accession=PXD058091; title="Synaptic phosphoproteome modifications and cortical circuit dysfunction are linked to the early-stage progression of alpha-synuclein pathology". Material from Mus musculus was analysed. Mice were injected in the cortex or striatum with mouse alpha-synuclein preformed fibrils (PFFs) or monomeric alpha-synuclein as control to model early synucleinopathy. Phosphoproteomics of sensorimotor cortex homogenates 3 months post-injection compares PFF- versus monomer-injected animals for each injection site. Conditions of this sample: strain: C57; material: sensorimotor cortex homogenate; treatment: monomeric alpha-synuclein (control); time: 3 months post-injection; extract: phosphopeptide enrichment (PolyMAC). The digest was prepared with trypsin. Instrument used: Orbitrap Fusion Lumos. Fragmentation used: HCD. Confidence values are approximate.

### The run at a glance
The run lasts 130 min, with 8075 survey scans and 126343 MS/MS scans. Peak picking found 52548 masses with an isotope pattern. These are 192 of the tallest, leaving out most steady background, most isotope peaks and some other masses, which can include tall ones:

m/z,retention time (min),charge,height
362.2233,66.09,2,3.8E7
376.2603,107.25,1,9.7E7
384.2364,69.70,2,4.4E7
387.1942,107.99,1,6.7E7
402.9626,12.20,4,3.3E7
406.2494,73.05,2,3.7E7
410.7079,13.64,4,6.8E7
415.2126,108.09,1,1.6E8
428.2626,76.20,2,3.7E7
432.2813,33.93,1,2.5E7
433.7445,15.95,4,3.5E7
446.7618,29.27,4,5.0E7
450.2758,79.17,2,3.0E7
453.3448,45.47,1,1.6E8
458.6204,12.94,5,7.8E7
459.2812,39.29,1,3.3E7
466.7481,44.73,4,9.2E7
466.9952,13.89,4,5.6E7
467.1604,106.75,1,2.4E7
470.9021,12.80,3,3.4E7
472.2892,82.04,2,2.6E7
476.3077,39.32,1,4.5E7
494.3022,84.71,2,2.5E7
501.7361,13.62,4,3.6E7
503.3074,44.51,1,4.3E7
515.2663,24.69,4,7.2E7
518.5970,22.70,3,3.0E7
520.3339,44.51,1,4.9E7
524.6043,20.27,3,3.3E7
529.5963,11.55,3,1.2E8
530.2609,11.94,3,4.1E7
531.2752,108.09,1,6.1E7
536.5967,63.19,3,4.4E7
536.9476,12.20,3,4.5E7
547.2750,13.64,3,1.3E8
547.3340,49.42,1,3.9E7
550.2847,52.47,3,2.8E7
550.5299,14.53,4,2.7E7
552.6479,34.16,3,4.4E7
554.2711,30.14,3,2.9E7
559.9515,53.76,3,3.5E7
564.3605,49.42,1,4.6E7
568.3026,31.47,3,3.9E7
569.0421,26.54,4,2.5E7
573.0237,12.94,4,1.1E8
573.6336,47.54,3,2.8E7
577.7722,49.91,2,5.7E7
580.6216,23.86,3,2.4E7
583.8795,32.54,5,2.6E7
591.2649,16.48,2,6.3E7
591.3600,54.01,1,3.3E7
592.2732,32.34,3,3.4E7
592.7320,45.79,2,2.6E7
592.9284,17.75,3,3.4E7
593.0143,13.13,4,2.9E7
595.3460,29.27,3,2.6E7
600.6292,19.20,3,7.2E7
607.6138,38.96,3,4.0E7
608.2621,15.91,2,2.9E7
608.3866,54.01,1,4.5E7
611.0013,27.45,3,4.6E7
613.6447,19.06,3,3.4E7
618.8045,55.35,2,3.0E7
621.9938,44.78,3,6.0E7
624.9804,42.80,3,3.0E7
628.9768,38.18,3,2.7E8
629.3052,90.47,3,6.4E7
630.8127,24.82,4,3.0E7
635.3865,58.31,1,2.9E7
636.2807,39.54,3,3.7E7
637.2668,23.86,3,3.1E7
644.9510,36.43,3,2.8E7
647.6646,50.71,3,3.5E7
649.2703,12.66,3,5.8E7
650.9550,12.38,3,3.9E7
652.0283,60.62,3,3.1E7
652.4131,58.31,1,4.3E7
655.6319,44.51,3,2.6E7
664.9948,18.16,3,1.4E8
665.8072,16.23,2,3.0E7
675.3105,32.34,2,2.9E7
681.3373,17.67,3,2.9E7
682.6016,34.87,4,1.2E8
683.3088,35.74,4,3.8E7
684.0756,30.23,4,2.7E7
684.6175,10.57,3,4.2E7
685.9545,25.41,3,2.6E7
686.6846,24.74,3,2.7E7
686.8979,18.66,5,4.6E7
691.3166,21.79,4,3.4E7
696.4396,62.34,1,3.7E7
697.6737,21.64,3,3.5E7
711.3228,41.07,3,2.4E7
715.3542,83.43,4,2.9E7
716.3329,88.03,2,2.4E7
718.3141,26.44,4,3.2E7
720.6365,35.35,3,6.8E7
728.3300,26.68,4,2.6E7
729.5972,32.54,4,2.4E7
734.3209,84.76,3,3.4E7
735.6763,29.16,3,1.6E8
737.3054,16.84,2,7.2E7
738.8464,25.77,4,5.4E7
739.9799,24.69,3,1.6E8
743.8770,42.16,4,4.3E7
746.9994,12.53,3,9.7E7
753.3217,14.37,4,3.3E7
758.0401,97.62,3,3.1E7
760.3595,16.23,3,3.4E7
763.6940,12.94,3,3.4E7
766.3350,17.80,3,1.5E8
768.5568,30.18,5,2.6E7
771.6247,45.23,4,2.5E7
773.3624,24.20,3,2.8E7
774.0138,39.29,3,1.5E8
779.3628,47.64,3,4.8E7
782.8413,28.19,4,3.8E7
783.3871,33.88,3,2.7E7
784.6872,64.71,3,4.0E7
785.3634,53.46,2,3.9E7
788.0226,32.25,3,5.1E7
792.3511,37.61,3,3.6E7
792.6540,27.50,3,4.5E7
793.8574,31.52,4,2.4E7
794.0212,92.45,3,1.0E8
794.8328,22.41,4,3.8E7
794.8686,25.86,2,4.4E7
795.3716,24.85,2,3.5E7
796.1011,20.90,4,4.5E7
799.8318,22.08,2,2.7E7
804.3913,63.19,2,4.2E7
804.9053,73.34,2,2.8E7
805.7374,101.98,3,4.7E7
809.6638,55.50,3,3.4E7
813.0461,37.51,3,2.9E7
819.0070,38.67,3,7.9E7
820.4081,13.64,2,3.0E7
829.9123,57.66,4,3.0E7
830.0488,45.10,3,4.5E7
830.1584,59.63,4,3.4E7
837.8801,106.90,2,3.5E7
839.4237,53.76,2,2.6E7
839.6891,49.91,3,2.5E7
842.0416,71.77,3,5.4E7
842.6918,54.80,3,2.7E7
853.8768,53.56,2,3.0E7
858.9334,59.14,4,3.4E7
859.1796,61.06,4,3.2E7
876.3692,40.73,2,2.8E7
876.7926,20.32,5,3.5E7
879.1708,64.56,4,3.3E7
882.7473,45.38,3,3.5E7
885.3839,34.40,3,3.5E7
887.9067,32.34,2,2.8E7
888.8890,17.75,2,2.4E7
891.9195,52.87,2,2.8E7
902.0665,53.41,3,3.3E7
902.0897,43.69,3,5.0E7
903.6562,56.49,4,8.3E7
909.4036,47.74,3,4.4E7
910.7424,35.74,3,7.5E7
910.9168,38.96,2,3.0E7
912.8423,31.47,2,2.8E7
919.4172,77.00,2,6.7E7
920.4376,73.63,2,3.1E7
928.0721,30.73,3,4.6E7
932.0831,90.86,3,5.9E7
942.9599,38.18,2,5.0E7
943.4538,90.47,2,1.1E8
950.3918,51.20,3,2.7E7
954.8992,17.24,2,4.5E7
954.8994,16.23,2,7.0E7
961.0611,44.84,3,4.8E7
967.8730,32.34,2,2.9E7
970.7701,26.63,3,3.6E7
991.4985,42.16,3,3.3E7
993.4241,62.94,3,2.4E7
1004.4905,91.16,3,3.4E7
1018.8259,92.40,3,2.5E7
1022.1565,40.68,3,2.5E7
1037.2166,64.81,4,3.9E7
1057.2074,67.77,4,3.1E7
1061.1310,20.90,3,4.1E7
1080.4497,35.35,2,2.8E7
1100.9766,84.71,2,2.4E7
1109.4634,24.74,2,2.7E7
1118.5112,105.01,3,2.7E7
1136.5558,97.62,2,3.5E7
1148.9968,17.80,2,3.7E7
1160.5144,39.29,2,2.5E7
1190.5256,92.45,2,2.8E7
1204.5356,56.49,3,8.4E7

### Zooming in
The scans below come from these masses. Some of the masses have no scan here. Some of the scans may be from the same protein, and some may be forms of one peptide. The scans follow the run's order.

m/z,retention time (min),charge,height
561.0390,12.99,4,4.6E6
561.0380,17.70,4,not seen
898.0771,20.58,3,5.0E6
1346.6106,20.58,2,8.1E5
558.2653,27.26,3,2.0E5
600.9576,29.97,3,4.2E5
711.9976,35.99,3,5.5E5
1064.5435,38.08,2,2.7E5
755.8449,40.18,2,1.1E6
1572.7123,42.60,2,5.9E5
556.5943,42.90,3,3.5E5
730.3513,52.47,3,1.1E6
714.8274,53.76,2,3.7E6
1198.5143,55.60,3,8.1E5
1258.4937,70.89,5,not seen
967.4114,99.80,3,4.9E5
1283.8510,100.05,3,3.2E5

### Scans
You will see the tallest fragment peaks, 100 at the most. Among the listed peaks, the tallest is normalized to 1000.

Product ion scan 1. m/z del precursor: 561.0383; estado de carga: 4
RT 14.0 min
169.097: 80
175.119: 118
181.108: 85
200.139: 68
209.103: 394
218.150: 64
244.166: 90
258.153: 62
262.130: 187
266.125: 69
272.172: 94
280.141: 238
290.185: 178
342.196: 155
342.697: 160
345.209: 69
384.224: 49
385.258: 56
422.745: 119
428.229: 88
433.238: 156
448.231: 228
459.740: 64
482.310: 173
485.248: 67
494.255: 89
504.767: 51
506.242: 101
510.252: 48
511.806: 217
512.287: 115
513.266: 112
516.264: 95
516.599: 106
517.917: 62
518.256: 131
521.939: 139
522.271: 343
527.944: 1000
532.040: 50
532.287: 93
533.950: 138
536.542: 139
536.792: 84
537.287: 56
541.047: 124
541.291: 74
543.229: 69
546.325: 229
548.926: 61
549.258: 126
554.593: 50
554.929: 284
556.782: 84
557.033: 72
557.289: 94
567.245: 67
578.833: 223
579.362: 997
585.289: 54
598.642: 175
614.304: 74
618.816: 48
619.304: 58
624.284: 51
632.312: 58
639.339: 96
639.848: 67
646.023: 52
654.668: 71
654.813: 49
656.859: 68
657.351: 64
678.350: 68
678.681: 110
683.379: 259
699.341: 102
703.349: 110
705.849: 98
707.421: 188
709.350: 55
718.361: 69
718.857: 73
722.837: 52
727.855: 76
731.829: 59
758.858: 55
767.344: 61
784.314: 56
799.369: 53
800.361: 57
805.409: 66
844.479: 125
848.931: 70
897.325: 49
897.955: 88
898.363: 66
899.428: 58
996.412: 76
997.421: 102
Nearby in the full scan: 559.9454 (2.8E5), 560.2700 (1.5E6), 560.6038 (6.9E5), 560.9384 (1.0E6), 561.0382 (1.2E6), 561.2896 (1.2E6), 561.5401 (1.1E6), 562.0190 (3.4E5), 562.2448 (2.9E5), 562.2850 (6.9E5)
Sequence: HAAPAPSAKSS[Phospho]PSKHQPPPIR
Assignment confidence: leaning, 80%
Alternative assignments: HAAPAPSAKS[Phospho]SPSKHQPPPIR (doubtful, 15%)
From: Dihydropyrimidinase-related protein 1 (Crmp1, P97427)
Ions assigned, assuming the first: 175.12 y(1), 385.26 y(3), 482.31 y(4), 579.36 y(5), 290.19 y(5)++, 707.42 y(6), 844.48 y(7), 422.75 y(7)++, 578.83 y(10)++, 705.85 y(12)++, 805.41 y(14)++, 848.93 y(15)++, 598.64 y(16)+++, 654.67 y(18)+++, 678.35 y(19)+++, 209.10 b(2), 280.14 b(3), 448.23 b(5), 632.31 b(7), 703.35 b(8), 459.74 b(10)++, 699.34 b(14)++, 554.93 b(16)+++, 656.86 y(12)-H3PO4++, 262.13 b(3)-H2O, 614.30 b(7)-H2O, 494.26 b(11)-H3PO4++, 758.86 b(15)-H2O++, 181.11 a(2), 536.54 precursor-H3PO4++++, 556.78 precursor-NH3++++, 169.10 internal AP, 200.14 internal AK, 266.13 internal HQ, 384.22 internal PSAK, 536.79 precursor-H3PO4++++ 13C, 557.03 precursor-NH3++++ 13C, 557.29 precursor-NH3++++ 13C2, 678.68 y(19)+++ 13C

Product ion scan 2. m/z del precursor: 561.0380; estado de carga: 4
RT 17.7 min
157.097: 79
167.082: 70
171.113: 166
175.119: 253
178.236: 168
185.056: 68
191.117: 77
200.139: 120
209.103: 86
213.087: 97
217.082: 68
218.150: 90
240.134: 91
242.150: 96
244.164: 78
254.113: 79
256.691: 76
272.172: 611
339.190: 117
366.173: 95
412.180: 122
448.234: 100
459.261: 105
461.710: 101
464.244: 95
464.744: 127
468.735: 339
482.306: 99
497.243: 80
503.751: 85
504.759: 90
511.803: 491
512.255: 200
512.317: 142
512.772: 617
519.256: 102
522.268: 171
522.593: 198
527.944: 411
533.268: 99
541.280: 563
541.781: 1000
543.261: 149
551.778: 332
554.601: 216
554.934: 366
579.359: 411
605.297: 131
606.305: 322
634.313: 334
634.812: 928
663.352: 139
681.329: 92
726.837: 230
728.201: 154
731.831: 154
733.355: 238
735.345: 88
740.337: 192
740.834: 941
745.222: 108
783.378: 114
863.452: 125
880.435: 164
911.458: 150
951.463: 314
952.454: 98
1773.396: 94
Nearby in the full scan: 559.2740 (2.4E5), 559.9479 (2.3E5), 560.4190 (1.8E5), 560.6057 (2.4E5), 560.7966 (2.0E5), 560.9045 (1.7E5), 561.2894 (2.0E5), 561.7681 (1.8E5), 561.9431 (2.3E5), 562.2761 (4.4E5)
Sequence: HAAPAPSAKSS[Phospho]PSKHQPPPIR
Assignment confidence: doubtful, 30%
Alternative assignments: HAAPAPS[Phospho]AKSSPSKHQPPPIR (doubtful, 20%); HAAPAPSAKSSPS[Phospho]KHQPPPIR (doubtful, 20%); HAAPAPSAKS[Phospho]SPSKHQPPPIR (doubtful, 15%)
From: Dihydropyrimidinase-related protein 1 (Crmp1, P97427)
Ions assigned, assuming the first: 175.12 y(1), 482.31 y(4), 579.36 y(5), 209.10 b(2), 448.23 b(5), 554.93 b(16)+++, 880.44 b(17)++

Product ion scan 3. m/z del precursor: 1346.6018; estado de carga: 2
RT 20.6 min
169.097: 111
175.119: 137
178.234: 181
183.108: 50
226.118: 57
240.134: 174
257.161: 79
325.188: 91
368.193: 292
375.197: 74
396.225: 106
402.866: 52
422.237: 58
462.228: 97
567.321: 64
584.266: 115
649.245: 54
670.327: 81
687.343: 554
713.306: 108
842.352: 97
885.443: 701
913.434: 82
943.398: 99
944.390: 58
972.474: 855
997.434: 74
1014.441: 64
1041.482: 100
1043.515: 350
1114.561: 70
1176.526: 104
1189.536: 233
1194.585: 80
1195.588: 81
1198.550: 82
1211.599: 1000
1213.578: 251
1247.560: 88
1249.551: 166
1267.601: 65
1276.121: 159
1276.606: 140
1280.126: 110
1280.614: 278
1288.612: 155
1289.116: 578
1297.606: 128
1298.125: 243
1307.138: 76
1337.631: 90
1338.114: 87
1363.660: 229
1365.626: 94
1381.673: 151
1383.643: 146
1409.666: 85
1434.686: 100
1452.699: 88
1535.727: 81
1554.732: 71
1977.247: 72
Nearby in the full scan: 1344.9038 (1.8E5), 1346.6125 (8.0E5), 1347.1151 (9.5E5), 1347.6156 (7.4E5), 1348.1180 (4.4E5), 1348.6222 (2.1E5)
Sequence: AKPAAQSEEETATS[Phospho]PAASPTPQSAER
Assignment confidence: fairly confident, 90%
From: Eukaryotic translation initiation factor 3 subunit B (Eif3b, Q8JZQ9)
Ions assigned: 175.12 y(1), 375.20 y(3), 462.23 y(4), 687.34 y(6), 885.44 y(8), 972.47 y(9), 1043.52 y(10), 1114.56 y(11), 1211.60 y(12), 567.32 b(6), 1041.48 b(10), 1213.58 b(12), 670.33 y(6)-NH3, 1194.59 y(12)-NH3, 1280.61 y(13)-H3PO4, 1381.67 y(14)-H3PO4, 1452.70 y(15)-H3PO4, 422.24 b(5)-NH3, 1383.64 b(14)-H3PO4, 944.39 b(19)-NH3++, 1297.61 precursor-H3PO4++, 1338.11 precursor-NH3++, 169.10 internal PA, 226.12 internal PQ, 240.13 internal PAA, 368.19 internal PAAQ, 584.27 internal PAAQSE, 1195.59 y(12)-NH3 13C

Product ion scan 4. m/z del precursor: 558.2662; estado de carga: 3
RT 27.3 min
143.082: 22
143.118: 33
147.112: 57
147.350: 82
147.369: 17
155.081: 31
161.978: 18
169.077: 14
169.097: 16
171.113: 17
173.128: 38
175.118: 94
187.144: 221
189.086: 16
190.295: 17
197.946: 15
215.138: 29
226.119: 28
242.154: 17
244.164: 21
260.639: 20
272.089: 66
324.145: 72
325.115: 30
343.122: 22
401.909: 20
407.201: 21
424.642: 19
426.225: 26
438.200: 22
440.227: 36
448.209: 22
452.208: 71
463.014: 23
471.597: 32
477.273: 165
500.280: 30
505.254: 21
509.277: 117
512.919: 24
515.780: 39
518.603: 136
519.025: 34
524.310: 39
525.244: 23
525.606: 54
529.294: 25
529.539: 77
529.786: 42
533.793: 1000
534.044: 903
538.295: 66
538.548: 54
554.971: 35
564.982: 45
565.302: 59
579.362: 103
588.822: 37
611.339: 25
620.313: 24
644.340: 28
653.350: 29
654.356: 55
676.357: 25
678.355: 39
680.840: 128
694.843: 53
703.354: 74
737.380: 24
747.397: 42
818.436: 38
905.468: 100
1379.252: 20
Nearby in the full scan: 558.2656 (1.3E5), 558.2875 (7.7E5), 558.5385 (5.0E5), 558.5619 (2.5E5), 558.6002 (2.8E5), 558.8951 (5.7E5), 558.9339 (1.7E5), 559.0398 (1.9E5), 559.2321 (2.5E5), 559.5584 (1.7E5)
Sequence: TIS[Phospho]DGTISAAKQESGK
Assignment confidence: leaning, 80%
Alternative assignments: TISDGT[Phospho]ISAAKQESGK (doubtful, 10%)
From: Formin-binding protein 1-like (Fnbp1l, Q8K012)
Ions assigned, assuming the first: 147.11 y(1), 676.36 y(6), 747.40 y(7), 818.44 y(8), 905.47 y(9), 215.14 b(2), 680.84 y(14)-H3PO4++, 737.38 y(15)-H3PO4++, 187.14 a(2), 525.61 precursor-H3PO4+++

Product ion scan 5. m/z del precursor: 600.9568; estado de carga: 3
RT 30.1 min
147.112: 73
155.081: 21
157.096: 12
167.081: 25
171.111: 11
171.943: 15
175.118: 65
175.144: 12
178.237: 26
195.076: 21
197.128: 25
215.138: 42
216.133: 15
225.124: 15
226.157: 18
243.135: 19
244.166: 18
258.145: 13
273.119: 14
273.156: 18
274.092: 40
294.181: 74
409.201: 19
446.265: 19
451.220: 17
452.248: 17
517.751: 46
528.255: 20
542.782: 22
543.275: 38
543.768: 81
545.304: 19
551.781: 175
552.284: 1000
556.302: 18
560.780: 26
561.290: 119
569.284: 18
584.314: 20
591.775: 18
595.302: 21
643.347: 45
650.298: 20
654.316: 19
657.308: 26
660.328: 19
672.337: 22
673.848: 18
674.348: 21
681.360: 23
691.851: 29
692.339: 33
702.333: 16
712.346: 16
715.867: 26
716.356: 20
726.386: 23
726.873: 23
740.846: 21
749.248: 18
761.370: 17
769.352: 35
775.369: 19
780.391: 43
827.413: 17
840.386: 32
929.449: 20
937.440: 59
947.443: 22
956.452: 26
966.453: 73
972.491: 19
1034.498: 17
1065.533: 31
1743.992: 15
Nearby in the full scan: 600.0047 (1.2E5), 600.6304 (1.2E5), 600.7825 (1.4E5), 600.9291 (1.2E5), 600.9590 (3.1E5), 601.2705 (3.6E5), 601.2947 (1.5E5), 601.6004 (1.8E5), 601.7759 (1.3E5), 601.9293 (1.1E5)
Sequence: GSKS[Phospho]PAKVGEGGSGIDFK
Assignment confidence: fairly confident, 90%
From: E3 ubiquitin-protein ligase HUWE1 (Huwe1, Q7TMY8)
Ions assigned: 147.11 y(1), 294.18 y(2), 409.20 y(3), 780.39 y(8), 966.45 y(10), 1065.53 y(11), 681.36 y(14)++, 273.16 b(3), 715.87 y(15)-H3PO4++

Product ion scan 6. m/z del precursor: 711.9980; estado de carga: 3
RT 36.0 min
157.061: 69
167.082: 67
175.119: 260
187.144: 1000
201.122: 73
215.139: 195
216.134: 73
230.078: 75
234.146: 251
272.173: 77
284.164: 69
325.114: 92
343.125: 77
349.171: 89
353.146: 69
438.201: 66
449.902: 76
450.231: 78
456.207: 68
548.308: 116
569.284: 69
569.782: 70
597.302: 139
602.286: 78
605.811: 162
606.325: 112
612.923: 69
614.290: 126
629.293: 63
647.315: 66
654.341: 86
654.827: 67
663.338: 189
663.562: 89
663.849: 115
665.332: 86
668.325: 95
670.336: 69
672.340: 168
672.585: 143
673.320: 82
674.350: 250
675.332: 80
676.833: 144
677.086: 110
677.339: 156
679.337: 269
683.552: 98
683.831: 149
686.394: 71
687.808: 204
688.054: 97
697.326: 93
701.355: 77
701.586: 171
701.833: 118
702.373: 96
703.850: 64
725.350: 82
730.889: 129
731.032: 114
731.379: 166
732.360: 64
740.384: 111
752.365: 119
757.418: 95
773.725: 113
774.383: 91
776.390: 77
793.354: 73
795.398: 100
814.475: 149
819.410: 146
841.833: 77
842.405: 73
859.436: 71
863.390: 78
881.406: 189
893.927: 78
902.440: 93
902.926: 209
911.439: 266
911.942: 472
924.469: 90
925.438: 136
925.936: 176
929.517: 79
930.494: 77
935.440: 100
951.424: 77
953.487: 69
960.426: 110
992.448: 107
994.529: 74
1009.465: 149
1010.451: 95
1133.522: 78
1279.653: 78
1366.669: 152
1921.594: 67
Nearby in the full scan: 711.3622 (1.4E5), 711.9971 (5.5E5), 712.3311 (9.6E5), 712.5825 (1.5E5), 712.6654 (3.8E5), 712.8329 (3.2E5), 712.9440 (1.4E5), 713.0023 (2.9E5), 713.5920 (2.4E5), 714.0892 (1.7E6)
Sequence: TIS[Phospho]DGTISAAKQESGKMDSK
Assignment confidence: confident, 98%
From: Formin-binding protein 1-like (Fnbp1l, Q8K012)
Ions assigned: 234.15 y(2), 349.17 y(3), 665.33 y(6), 752.37 y(7), 881.41 y(8), 1009.47 y(9), 569.28 y(10)++, 1366.67 y(13), 683.83 y(13)++, 740.38 y(14)++, 819.41 y(16)++, 960.43 y(18)++, 215.14 b(2), 216.13 y(2)-H2O, 647.32 y(6)-H2O, 863.39 y(8)-H2O, 992.45 y(9)-NH3, 675.33 y(13)-NH3++, 731.38 y(14)-H2O++, 911.44 y(18)-H3PO4++, 951.42 y(18)-H2O++, 284.16 b(3)-H3PO4, 456.21 b(5)-H3PO4, 670.34 b(7)-H3PO4, 187.14 a(2), 679.34 precursor-H3PO4+++, 569.78 y(10)++ 13C, 911.94 y(18)-H3PO4++ 13C

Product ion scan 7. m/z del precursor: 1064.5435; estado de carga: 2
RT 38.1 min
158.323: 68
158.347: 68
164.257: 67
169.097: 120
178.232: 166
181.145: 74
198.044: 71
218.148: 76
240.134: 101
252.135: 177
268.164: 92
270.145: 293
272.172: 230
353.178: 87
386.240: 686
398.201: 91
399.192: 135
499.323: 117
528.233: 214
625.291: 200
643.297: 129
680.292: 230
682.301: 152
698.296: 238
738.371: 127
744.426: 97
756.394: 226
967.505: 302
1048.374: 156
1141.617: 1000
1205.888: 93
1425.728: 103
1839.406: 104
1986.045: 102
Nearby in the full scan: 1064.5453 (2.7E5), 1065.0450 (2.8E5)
Sequence: ATPATEESTVPATQSSALPAAK
Assignment confidence: fairly confident, 90%
From: CaM kinase-like vesicle-associated protein (Camkv, Q3UHL1)
Ions assigned: 218.15 y(2), 386.24 y(4), 499.32 y(5), 744.43 y(8), 1141.62 y(12), 270.15 b(3), 252.14 b(3)-H2O, 682.30 b(7)-H2O, 169.10 internal PA, 240.13 internal PAA, 268.16 internal VPA, 398.20 internal PATQ, 528.23 internal PATEE

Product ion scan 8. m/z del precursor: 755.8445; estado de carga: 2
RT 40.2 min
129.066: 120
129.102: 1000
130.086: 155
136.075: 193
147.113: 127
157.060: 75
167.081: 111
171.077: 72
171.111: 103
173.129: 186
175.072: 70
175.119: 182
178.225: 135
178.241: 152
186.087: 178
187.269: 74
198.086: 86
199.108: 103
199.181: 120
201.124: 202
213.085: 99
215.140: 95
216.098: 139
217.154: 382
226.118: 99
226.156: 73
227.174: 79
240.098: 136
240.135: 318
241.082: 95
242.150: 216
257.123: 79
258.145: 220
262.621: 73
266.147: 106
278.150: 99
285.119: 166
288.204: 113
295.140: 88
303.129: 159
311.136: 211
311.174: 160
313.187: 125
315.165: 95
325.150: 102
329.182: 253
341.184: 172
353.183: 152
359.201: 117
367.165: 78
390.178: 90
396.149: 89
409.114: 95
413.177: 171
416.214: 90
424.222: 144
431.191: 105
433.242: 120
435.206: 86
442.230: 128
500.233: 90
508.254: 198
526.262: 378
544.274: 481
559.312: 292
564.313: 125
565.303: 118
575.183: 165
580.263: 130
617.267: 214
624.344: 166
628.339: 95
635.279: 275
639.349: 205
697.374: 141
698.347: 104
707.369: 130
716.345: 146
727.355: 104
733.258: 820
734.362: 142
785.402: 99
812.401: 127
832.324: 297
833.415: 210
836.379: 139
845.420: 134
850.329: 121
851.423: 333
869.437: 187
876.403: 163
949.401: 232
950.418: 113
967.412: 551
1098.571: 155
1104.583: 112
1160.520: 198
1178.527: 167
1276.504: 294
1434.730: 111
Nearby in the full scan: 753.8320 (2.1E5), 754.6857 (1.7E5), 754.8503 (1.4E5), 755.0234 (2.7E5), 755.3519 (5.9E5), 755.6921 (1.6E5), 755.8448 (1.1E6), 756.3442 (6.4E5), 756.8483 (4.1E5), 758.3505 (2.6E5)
Sequence: AGISSQPGSS[Phospho]PSGTVV
Assignment confidence: fairly confident, 85%
Alternative assignments: AGISSQPGS[Phospho]SPSGTVV (doubtful, 10%)
From: a variant or close relative of Dystrophia myotonica WD repeat-containing protein (Dmwd, Q08274)
Ions assigned, assuming the first: 217.15 y(2), 559.31 y(6), 967.41 y(10), 129.07 b(2), 242.15 b(3), 329.18 b(4), 416.21 b(5), 544.27 b(6), 698.35 b(8), 869.44 y(10)-H3PO4, 949.40 y(10)-H2O, 311.17 b(4)-H2O, 526.26 b(6)-H2O, 240.14 internal GIS-H2O, 258.15 internal GIS, 285.12 internal SSQ-H2O, 303.13 internal SSQ, 409.11 internal PGSS[Phospho], 442.23 internal PSGTV

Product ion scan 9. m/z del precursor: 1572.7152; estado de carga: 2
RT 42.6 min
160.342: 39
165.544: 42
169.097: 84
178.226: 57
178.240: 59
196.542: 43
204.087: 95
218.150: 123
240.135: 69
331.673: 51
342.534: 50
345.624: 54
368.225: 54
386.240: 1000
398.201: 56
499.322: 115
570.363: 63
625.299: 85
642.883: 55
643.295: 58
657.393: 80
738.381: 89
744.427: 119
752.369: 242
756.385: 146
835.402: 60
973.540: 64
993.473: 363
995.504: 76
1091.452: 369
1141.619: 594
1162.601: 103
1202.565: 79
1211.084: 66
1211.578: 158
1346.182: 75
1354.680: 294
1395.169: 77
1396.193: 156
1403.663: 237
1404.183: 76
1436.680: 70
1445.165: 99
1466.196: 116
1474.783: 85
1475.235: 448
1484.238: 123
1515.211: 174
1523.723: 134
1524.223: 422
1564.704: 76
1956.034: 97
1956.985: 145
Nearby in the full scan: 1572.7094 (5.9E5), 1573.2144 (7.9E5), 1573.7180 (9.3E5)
Compared with scan 7, this peptide measures about 1016.34 Da heavier. The peaks in common include scan 7's y(2), y(4), y(5), y(8) and y(12).
Sequence: S[Phospho]ATPATDGRAT[Phospho]PATEESTVPATQSSALPAAK
Assignment confidence: leaning, 65%
Alternative assignments: S[Phospho]ATPATDGRATPATEES[Phospho]TVPATQSSALPAAK (doubtful, 5%)
From: CaM kinase-like vesicle-associated protein (Camkv, Q3UHL1), if the peptide is right
Ions assigned, assuming the first: 218.15 y(2), 386.24 y(4), 499.32 y(5), 570.36 y(6), 657.39 y(7), 744.43 y(8), 973.54 y(10), 1141.62 y(12), 1211.08 y(24)++, 1202.57 y(24)-NH3++, 1445.17 y(29)-NH3++, 1091.45 b(11)-H3PO4, 1523.72 precursor-H3PO4++, 240.14 internal PAA, 398.20 internal PATQ, 1211.58 y(24)++ 13C, 1524.22 precursor-H3PO4++ 13C

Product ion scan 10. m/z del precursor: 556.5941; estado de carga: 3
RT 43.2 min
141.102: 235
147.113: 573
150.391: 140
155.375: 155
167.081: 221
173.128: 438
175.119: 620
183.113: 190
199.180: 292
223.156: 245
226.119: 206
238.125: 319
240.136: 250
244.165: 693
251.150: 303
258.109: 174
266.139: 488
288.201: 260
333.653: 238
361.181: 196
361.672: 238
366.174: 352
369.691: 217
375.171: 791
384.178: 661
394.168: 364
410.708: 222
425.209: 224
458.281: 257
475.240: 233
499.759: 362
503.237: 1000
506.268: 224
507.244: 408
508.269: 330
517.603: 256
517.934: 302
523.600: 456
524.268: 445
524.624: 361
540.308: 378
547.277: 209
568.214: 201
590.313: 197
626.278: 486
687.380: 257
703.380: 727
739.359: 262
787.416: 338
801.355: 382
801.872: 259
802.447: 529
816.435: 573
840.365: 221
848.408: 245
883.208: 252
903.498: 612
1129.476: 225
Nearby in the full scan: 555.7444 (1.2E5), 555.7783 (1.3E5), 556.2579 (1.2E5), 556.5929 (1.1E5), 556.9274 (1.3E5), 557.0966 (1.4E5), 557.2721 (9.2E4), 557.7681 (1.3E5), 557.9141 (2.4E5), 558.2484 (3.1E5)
Sequence: HLDHYTVYNLS[Phospho]PK selected as M+1
Assignment confidence: fairly confident, 90%
From: Auxilin (Dnajc6, Q80TZ3)
Ions assigned: 147.11 y(1), 244.17 y(2), 801.36 y(6), 251.15 b(2), 366.17 b(3), 503.24 b(4), 333.65 b(5)++, 384.18 b(6)++, 703.38 y(6)-H3PO4, 802.45 y(7)-H3PO4, 903.50 y(8)-H3PO4, 375.17 b(6)-H2O++, 848.41 b(7)-H2O, 223.16 a(2), 475.24 a(4), 523.60 precursor-H3PO4+++

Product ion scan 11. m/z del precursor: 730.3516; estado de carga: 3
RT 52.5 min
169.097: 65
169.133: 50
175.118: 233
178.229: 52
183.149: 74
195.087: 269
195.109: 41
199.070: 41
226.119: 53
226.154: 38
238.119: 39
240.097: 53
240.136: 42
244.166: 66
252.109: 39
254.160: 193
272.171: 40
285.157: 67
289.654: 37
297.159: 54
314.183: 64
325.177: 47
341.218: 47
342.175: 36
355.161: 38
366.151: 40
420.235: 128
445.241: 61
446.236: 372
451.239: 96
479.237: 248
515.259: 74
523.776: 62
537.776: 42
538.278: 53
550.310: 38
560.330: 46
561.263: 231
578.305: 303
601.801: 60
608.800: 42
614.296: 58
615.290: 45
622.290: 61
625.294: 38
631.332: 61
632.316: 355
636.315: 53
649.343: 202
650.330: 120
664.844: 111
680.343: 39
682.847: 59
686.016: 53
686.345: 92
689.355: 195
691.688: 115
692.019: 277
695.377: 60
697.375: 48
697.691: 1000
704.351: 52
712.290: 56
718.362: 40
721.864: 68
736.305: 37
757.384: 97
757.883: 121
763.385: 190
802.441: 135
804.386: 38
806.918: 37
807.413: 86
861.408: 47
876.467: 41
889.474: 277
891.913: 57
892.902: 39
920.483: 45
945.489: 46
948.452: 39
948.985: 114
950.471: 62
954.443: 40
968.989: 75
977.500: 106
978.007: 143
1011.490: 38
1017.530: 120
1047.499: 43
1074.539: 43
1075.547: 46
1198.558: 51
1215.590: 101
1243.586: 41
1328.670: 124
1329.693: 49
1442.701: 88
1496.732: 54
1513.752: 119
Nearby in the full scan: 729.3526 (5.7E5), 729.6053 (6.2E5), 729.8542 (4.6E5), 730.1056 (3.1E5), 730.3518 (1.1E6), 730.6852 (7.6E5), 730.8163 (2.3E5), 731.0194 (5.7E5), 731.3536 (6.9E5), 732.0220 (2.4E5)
Sequence: HGGGGIVANLS[Phospho]EQSLKDGVDR
Assignment confidence: confident, 99%
From: Protein phosphatase 1 regulatory subunit 7 (Ppp1r7, Q3UM45)
Ions assigned: 175.12 y(1), 195.11 y(3)++, 446.24 y(4), 561.26 y(5), 689.36 y(6), 802.44 y(7), 889.47 y(8), 445.24 y(8)++, 1017.53 y(9), 195.09 b(2), 252.11 b(3), 366.15 b(5), 479.24 b(6), 578.31 b(7), 289.65 b(7)++, 649.34 b(8), 325.18 b(8)++, 763.39 b(9), 876.47 b(10), 1215.59 y(11)-H3PO4, 1328.67 y(12)-H3PO4, 664.84 y(12)-H3PO4++, 721.86 y(13)-H3PO4++, 1513.75 y(14)-H3PO4, 757.38 y(14)-H3PO4++, 806.92 y(15)-H3PO4++, 920.48 y(18)-H3PO4++, 948.99 y(19)-H3PO4++, 977.50 y(20)-H3PO4++, 631.33 b(8)-H2O, 945.49 b(11)-H3PO4, 1074.54 b(12)-H3PO4, 537.78 b(12)-H3PO4++, 601.80 b(13)-H3PO4++, 891.91 b(18)-H2O++, 451.24 a(6), 550.31 a(7), 697.69 precursor-H3PO4+++, 285.16 internal VAN, 341.22 internal GIVA, 538.28 b(12)-H3PO4++ 13C, 757.88 y(14)-H3PO4++ 13C, 978.01 y(20)-H3PO4++ 13C, 1075.55 b(12)-H3PO4 13C

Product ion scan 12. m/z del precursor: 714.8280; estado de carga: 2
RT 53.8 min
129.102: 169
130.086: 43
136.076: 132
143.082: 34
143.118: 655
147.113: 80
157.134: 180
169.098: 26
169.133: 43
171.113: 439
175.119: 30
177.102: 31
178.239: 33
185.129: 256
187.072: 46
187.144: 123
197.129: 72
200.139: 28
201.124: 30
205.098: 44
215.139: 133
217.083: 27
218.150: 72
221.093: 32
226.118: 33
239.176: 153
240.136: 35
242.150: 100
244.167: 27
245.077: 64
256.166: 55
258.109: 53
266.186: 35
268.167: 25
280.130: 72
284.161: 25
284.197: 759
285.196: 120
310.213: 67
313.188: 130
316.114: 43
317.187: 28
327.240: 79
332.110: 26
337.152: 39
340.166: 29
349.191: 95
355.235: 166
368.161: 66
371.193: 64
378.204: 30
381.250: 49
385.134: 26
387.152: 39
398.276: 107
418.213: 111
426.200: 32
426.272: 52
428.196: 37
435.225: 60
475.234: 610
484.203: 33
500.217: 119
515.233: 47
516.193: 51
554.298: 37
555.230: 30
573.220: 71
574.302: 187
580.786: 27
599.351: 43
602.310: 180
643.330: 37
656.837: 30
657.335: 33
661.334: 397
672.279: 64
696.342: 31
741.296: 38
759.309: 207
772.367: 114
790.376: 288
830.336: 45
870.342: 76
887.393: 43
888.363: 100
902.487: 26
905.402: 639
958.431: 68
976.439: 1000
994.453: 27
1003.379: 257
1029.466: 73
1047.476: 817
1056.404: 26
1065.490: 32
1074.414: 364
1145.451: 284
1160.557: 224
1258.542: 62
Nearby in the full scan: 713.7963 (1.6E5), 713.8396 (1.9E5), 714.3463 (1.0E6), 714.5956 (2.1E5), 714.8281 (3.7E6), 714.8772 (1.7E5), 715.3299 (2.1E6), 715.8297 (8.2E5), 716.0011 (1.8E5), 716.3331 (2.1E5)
Sequence: GILAADESVGS[Phospho]MAK
Assignment confidence: confident, 99%
From: Fructose-bisphosphate aldolase C (Aldoc, P05063)
Ions assigned: 147.11 y(1), 218.15 y(2), 349.19 y(3), 516.19 y(4), 672.28 y(6), 759.31 y(7), 888.36 y(8), 1003.38 y(9), 1074.41 y(10), 1145.45 y(11), 1258.54 y(12), 171.11 b(2), 284.20 b(3), 355.24 b(4), 426.27 b(5), 129.10 y(1)-H2O, 130.09 y(1)-NH3, 200.14 y(2)-H2O, 201.12 y(2)-NH3, 418.21 y(4)-H3PO4, 475.23 y(5)-H3PO4, 574.30 y(6)-H3PO4, 661.33 y(7)-H3PO4, 741.30 y(7)-H2O, 790.38 y(8)-H3PO4, 870.34 y(8)-H2O, 905.40 y(9)-H3PO4, 976.44 y(10)-H3PO4, 1056.40 y(10)-H2O, 1047.48 y(11)-H3PO4, 1160.56 y(12)-H3PO4, 580.79 y(12)-H3PO4++, 266.19 b(3)-H2O, 143.12 a(2), 327.24 a(4), 398.28 a(5), 143.08 internal AA, 157.13 internal LA-CO, 185.13 internal LA, 187.07 internal AD, 217.08 internal ES, 245.08 internal DE, 256.17 internal LAA, 258.11 internal AAD, 316.11 internal ADE, 332.11 internal DES, 371.19 internal LAAD, 387.15 internal AADE

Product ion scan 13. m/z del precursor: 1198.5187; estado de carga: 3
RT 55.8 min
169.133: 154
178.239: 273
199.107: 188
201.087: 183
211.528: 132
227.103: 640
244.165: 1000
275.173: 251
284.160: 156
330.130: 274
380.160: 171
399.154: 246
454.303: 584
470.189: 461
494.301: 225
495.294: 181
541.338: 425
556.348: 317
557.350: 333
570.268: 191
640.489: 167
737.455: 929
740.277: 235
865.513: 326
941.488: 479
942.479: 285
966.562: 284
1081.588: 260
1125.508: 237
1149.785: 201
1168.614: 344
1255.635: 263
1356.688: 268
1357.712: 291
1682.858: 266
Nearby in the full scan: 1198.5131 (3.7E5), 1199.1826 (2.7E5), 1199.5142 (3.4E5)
Sequence: AEEAAS[Phospho]ASADGDPSGEEEEPEVTSSDTGAPVSPLPK
Assignment confidence: doubtful, 35%
Alternative assignments: AEEAASAS[Phospho]ADGDPSGEEEEPEVTSSDTGAPVSPLPK (doubtful, 25%); AEEAASASADGDPS[Phospho]GEEEEPEVTSSDTGAPVSPLPK (doubtful, 25%)
From: Dystrophia myotonica WD repeat-containing protein (Dmwd, Q08274)
Ions assigned, assuming the first: 244.17 y(2), 454.30 y(4), 541.34 y(5), 737.46 y(7), 865.51 y(9), 966.56 y(10), 1081.59 y(11), 1168.61 y(12), 1356.69 y(14), 201.09 b(2), 330.13 b(3), 199.11 internal EP-CO, 227.10 internal EP, 284.16 internal PVS

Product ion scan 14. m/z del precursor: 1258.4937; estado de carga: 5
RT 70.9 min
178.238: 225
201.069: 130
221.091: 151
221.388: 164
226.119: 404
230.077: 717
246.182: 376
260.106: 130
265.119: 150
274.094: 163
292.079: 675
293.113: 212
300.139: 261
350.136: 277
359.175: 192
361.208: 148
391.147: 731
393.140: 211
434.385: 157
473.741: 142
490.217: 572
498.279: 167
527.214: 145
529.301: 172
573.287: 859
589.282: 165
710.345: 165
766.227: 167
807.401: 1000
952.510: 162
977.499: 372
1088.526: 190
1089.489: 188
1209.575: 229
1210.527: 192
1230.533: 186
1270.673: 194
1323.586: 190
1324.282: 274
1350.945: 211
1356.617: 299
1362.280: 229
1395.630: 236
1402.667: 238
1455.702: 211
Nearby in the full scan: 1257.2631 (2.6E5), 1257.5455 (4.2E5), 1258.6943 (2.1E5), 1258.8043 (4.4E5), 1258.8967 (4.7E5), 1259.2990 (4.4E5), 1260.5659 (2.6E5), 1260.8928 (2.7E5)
Sequence: not identified

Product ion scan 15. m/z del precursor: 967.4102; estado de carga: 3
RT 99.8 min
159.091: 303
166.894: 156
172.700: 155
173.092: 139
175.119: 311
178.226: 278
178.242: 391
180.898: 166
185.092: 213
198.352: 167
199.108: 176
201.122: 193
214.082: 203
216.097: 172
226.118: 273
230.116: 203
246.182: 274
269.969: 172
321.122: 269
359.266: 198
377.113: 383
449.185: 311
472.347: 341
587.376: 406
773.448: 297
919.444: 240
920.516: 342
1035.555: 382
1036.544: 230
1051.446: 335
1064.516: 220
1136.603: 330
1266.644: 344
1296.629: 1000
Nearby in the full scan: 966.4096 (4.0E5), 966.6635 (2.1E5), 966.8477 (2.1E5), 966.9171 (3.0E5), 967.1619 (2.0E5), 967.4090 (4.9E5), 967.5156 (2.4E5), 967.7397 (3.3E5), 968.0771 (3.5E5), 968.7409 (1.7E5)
Sequence: QAC[Carbamidomethyl]S[Phospho]PC[Carbamidomethyl]SSQSSSSGIC[Carbamidomethyl]TDFWDLLVK
Assignment confidence: tentative, 50%
Alternative assignments: QAC[Carbamidomethyl]SPC[Carbamidomethyl]SS[Phospho]QSSSSGIC[Carbamidomethyl]TDFWDLLVK (doubtful, 5%); QAC[Carbamidomethyl]SPC[Carbamidomethyl]SSQSSS[Phospho]SGIC[Carbamidomethyl]TDFWDLLVK (doubtful, 5%); QAC[Carbamidomethyl]SPC[Carbamidomethyl]SSQSSSS[Phospho]GIC[Carbamidomethyl]TDFWDLLVK (doubtful, 5%)
From: E3 ubiquitin-protein ligase HUWE1 (Huwe1, Q7TMY8), if the peptide is right
Ions assigned, assuming the first: 246.18 y(2), 359.27 y(3), 472.35 y(4), 587.38 y(5), 773.45 y(6), 920.52 y(7), 1035.56 y(8), 1136.60 y(9), 1296.63 y(10), 216.10 internal SQ, 377.11 internal C[Carbamidomethyl]TD, 449.19 internal DFW, 159.09 Imm-W

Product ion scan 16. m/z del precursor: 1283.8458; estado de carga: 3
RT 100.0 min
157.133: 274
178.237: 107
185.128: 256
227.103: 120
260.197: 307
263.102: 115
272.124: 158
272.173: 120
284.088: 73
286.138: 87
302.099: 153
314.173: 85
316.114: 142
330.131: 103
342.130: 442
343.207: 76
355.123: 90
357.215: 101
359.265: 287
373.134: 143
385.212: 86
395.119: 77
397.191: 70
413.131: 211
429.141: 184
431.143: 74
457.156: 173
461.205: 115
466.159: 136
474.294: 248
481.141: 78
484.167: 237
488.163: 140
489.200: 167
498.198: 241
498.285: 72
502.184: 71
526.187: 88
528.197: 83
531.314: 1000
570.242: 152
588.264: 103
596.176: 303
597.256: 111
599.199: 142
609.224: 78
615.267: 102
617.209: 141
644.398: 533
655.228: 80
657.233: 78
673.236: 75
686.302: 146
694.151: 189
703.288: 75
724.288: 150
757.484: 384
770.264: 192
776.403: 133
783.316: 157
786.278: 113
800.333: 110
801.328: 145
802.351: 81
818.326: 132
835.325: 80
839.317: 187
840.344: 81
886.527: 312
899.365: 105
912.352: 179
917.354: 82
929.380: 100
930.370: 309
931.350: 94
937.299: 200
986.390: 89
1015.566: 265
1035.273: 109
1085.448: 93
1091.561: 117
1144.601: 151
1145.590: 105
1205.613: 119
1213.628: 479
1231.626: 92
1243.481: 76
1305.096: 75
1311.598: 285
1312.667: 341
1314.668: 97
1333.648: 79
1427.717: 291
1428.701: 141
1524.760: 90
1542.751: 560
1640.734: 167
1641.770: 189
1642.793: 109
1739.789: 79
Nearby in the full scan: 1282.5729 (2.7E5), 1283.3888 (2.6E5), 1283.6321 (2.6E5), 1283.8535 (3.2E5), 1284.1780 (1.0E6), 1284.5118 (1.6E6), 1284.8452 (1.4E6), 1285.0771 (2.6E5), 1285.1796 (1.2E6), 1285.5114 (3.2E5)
Sequence: ALENGEADEPS[Phospho]FS[Phospho]DPEDFVDDVS[Phospho]EEELLGDVLK
Assignment confidence: fairly confident, 90%
From: Eukaryotic translation initiation factor 3 subunit B (Eif3b, Q8JZQ9)
Ions assigned: 260.20 y(2), 359.27 y(3), 474.29 y(4), 531.31 y(5), 644.40 y(6), 757.48 y(7), 886.53 y(8), 1015.57 y(9), 1144.60 y(10), 1311.60 y(11), 1640.73 y(14), 1739.79 y(15), 185.13 b(2), 314.17 b(3), 800.33 b(8), 929.38 b(9), 1213.63 y(11)-H3PO4, 1427.72 y(13)-H3PO4, 1542.75 y(14)-H3PO4, 597.26 b(6)-NH3, 783.32 b(8)-NH3, 912.35 b(9)-NH3, 157.13 a(2), 272.12 internal GDV, 286.14 internal LGD, 316.11 internal EAD, 330.13 internal VDD, 342.13 internal DEP, 373.13 internal GEAD, 457.16 internal DPED, 489.20 internal PEDF, 588.26 internal PEDFV, 694.15 internal PS[Phospho]FS[Phospho]D

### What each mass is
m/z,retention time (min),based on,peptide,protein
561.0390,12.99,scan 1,HAAPAPSAKSS[Phospho]PSKHQPPPIR (site uncertain),Crmp1
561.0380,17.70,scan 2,HAAPAPSAKSS[Phospho]PSKHQPPPIR (site uncertain),Crmp1
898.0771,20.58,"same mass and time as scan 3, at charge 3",AKPAAQSEEETATS[Phospho]PAASPTPQSAER,Eif3b
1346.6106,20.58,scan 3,AKPAAQSEEETATS[Phospho]PAASPTPQSAER,Eif3b
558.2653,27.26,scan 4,TIS[Phospho]DGTISAAKQESGK (site uncertain),Fnbp1l
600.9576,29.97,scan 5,GSKS[Phospho]PAKVGEGGSGIDFK,Huwe1
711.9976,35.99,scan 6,TIS[Phospho]DGTISAAKQESGKMDSK,Fnbp1l
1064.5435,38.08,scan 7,ATPATEESTVPATQSSALPAAK,Camkv
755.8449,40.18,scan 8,AGISSQPGSS[Phospho]PSGTVV (site uncertain),a variant or close relative of Dmwd
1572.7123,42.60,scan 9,S[Phospho]ATPATDGRAT[Phospho]PATEESTVPATQSSALPAAK (uncertain),"Camkv, if the peptide is right"
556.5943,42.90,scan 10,HLDHYTVYNLS[Phospho]PK selected as M+1,Dnajc6
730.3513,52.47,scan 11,HGGGGIVANLS[Phospho]EQSLKDGVDR,Ppp1r7
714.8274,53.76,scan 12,GILAADESVGS[Phospho]MAK,Aldoc
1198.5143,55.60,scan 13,AEEAAS[Phospho]ASADGDPSGEEEEPEVTSSDTGAPVSPLPK (site uncertain),Dmwd
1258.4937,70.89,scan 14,unknown,-
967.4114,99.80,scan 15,QAC[Carbamidomethyl]S[Phospho]PC[Carbamidomethyl]SSQSSSSGIC[Carbamidomethyl]TDFWDLLVK (only a guess),"Huwe1, if the peptide is right"
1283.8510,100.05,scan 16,ALENGEADEPS[Phospho]FS[Phospho]DPEDFVDDVS[Phospho]EEELLGDVLK,Eif3b

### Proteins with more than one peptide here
- Scans 3 and 16: 2 peptides of Eukaryotic translation initiation factor 3 subunit B (Eif3b, Q8JZQ9). These scans cover residues 62-87 and 131-163 of its 803 residues.
- Scans 4 and 6: 2 peptides of Formin-binding protein 1-like (Fnbp1l, Q8K012). These scans cover residues 293-312 of its 605 residues.
- Scans 8 and 13: 2 peptides of Dystrophia myotonica WD repeat-containing protein (Dmwd, Q08274) or of its close relatives.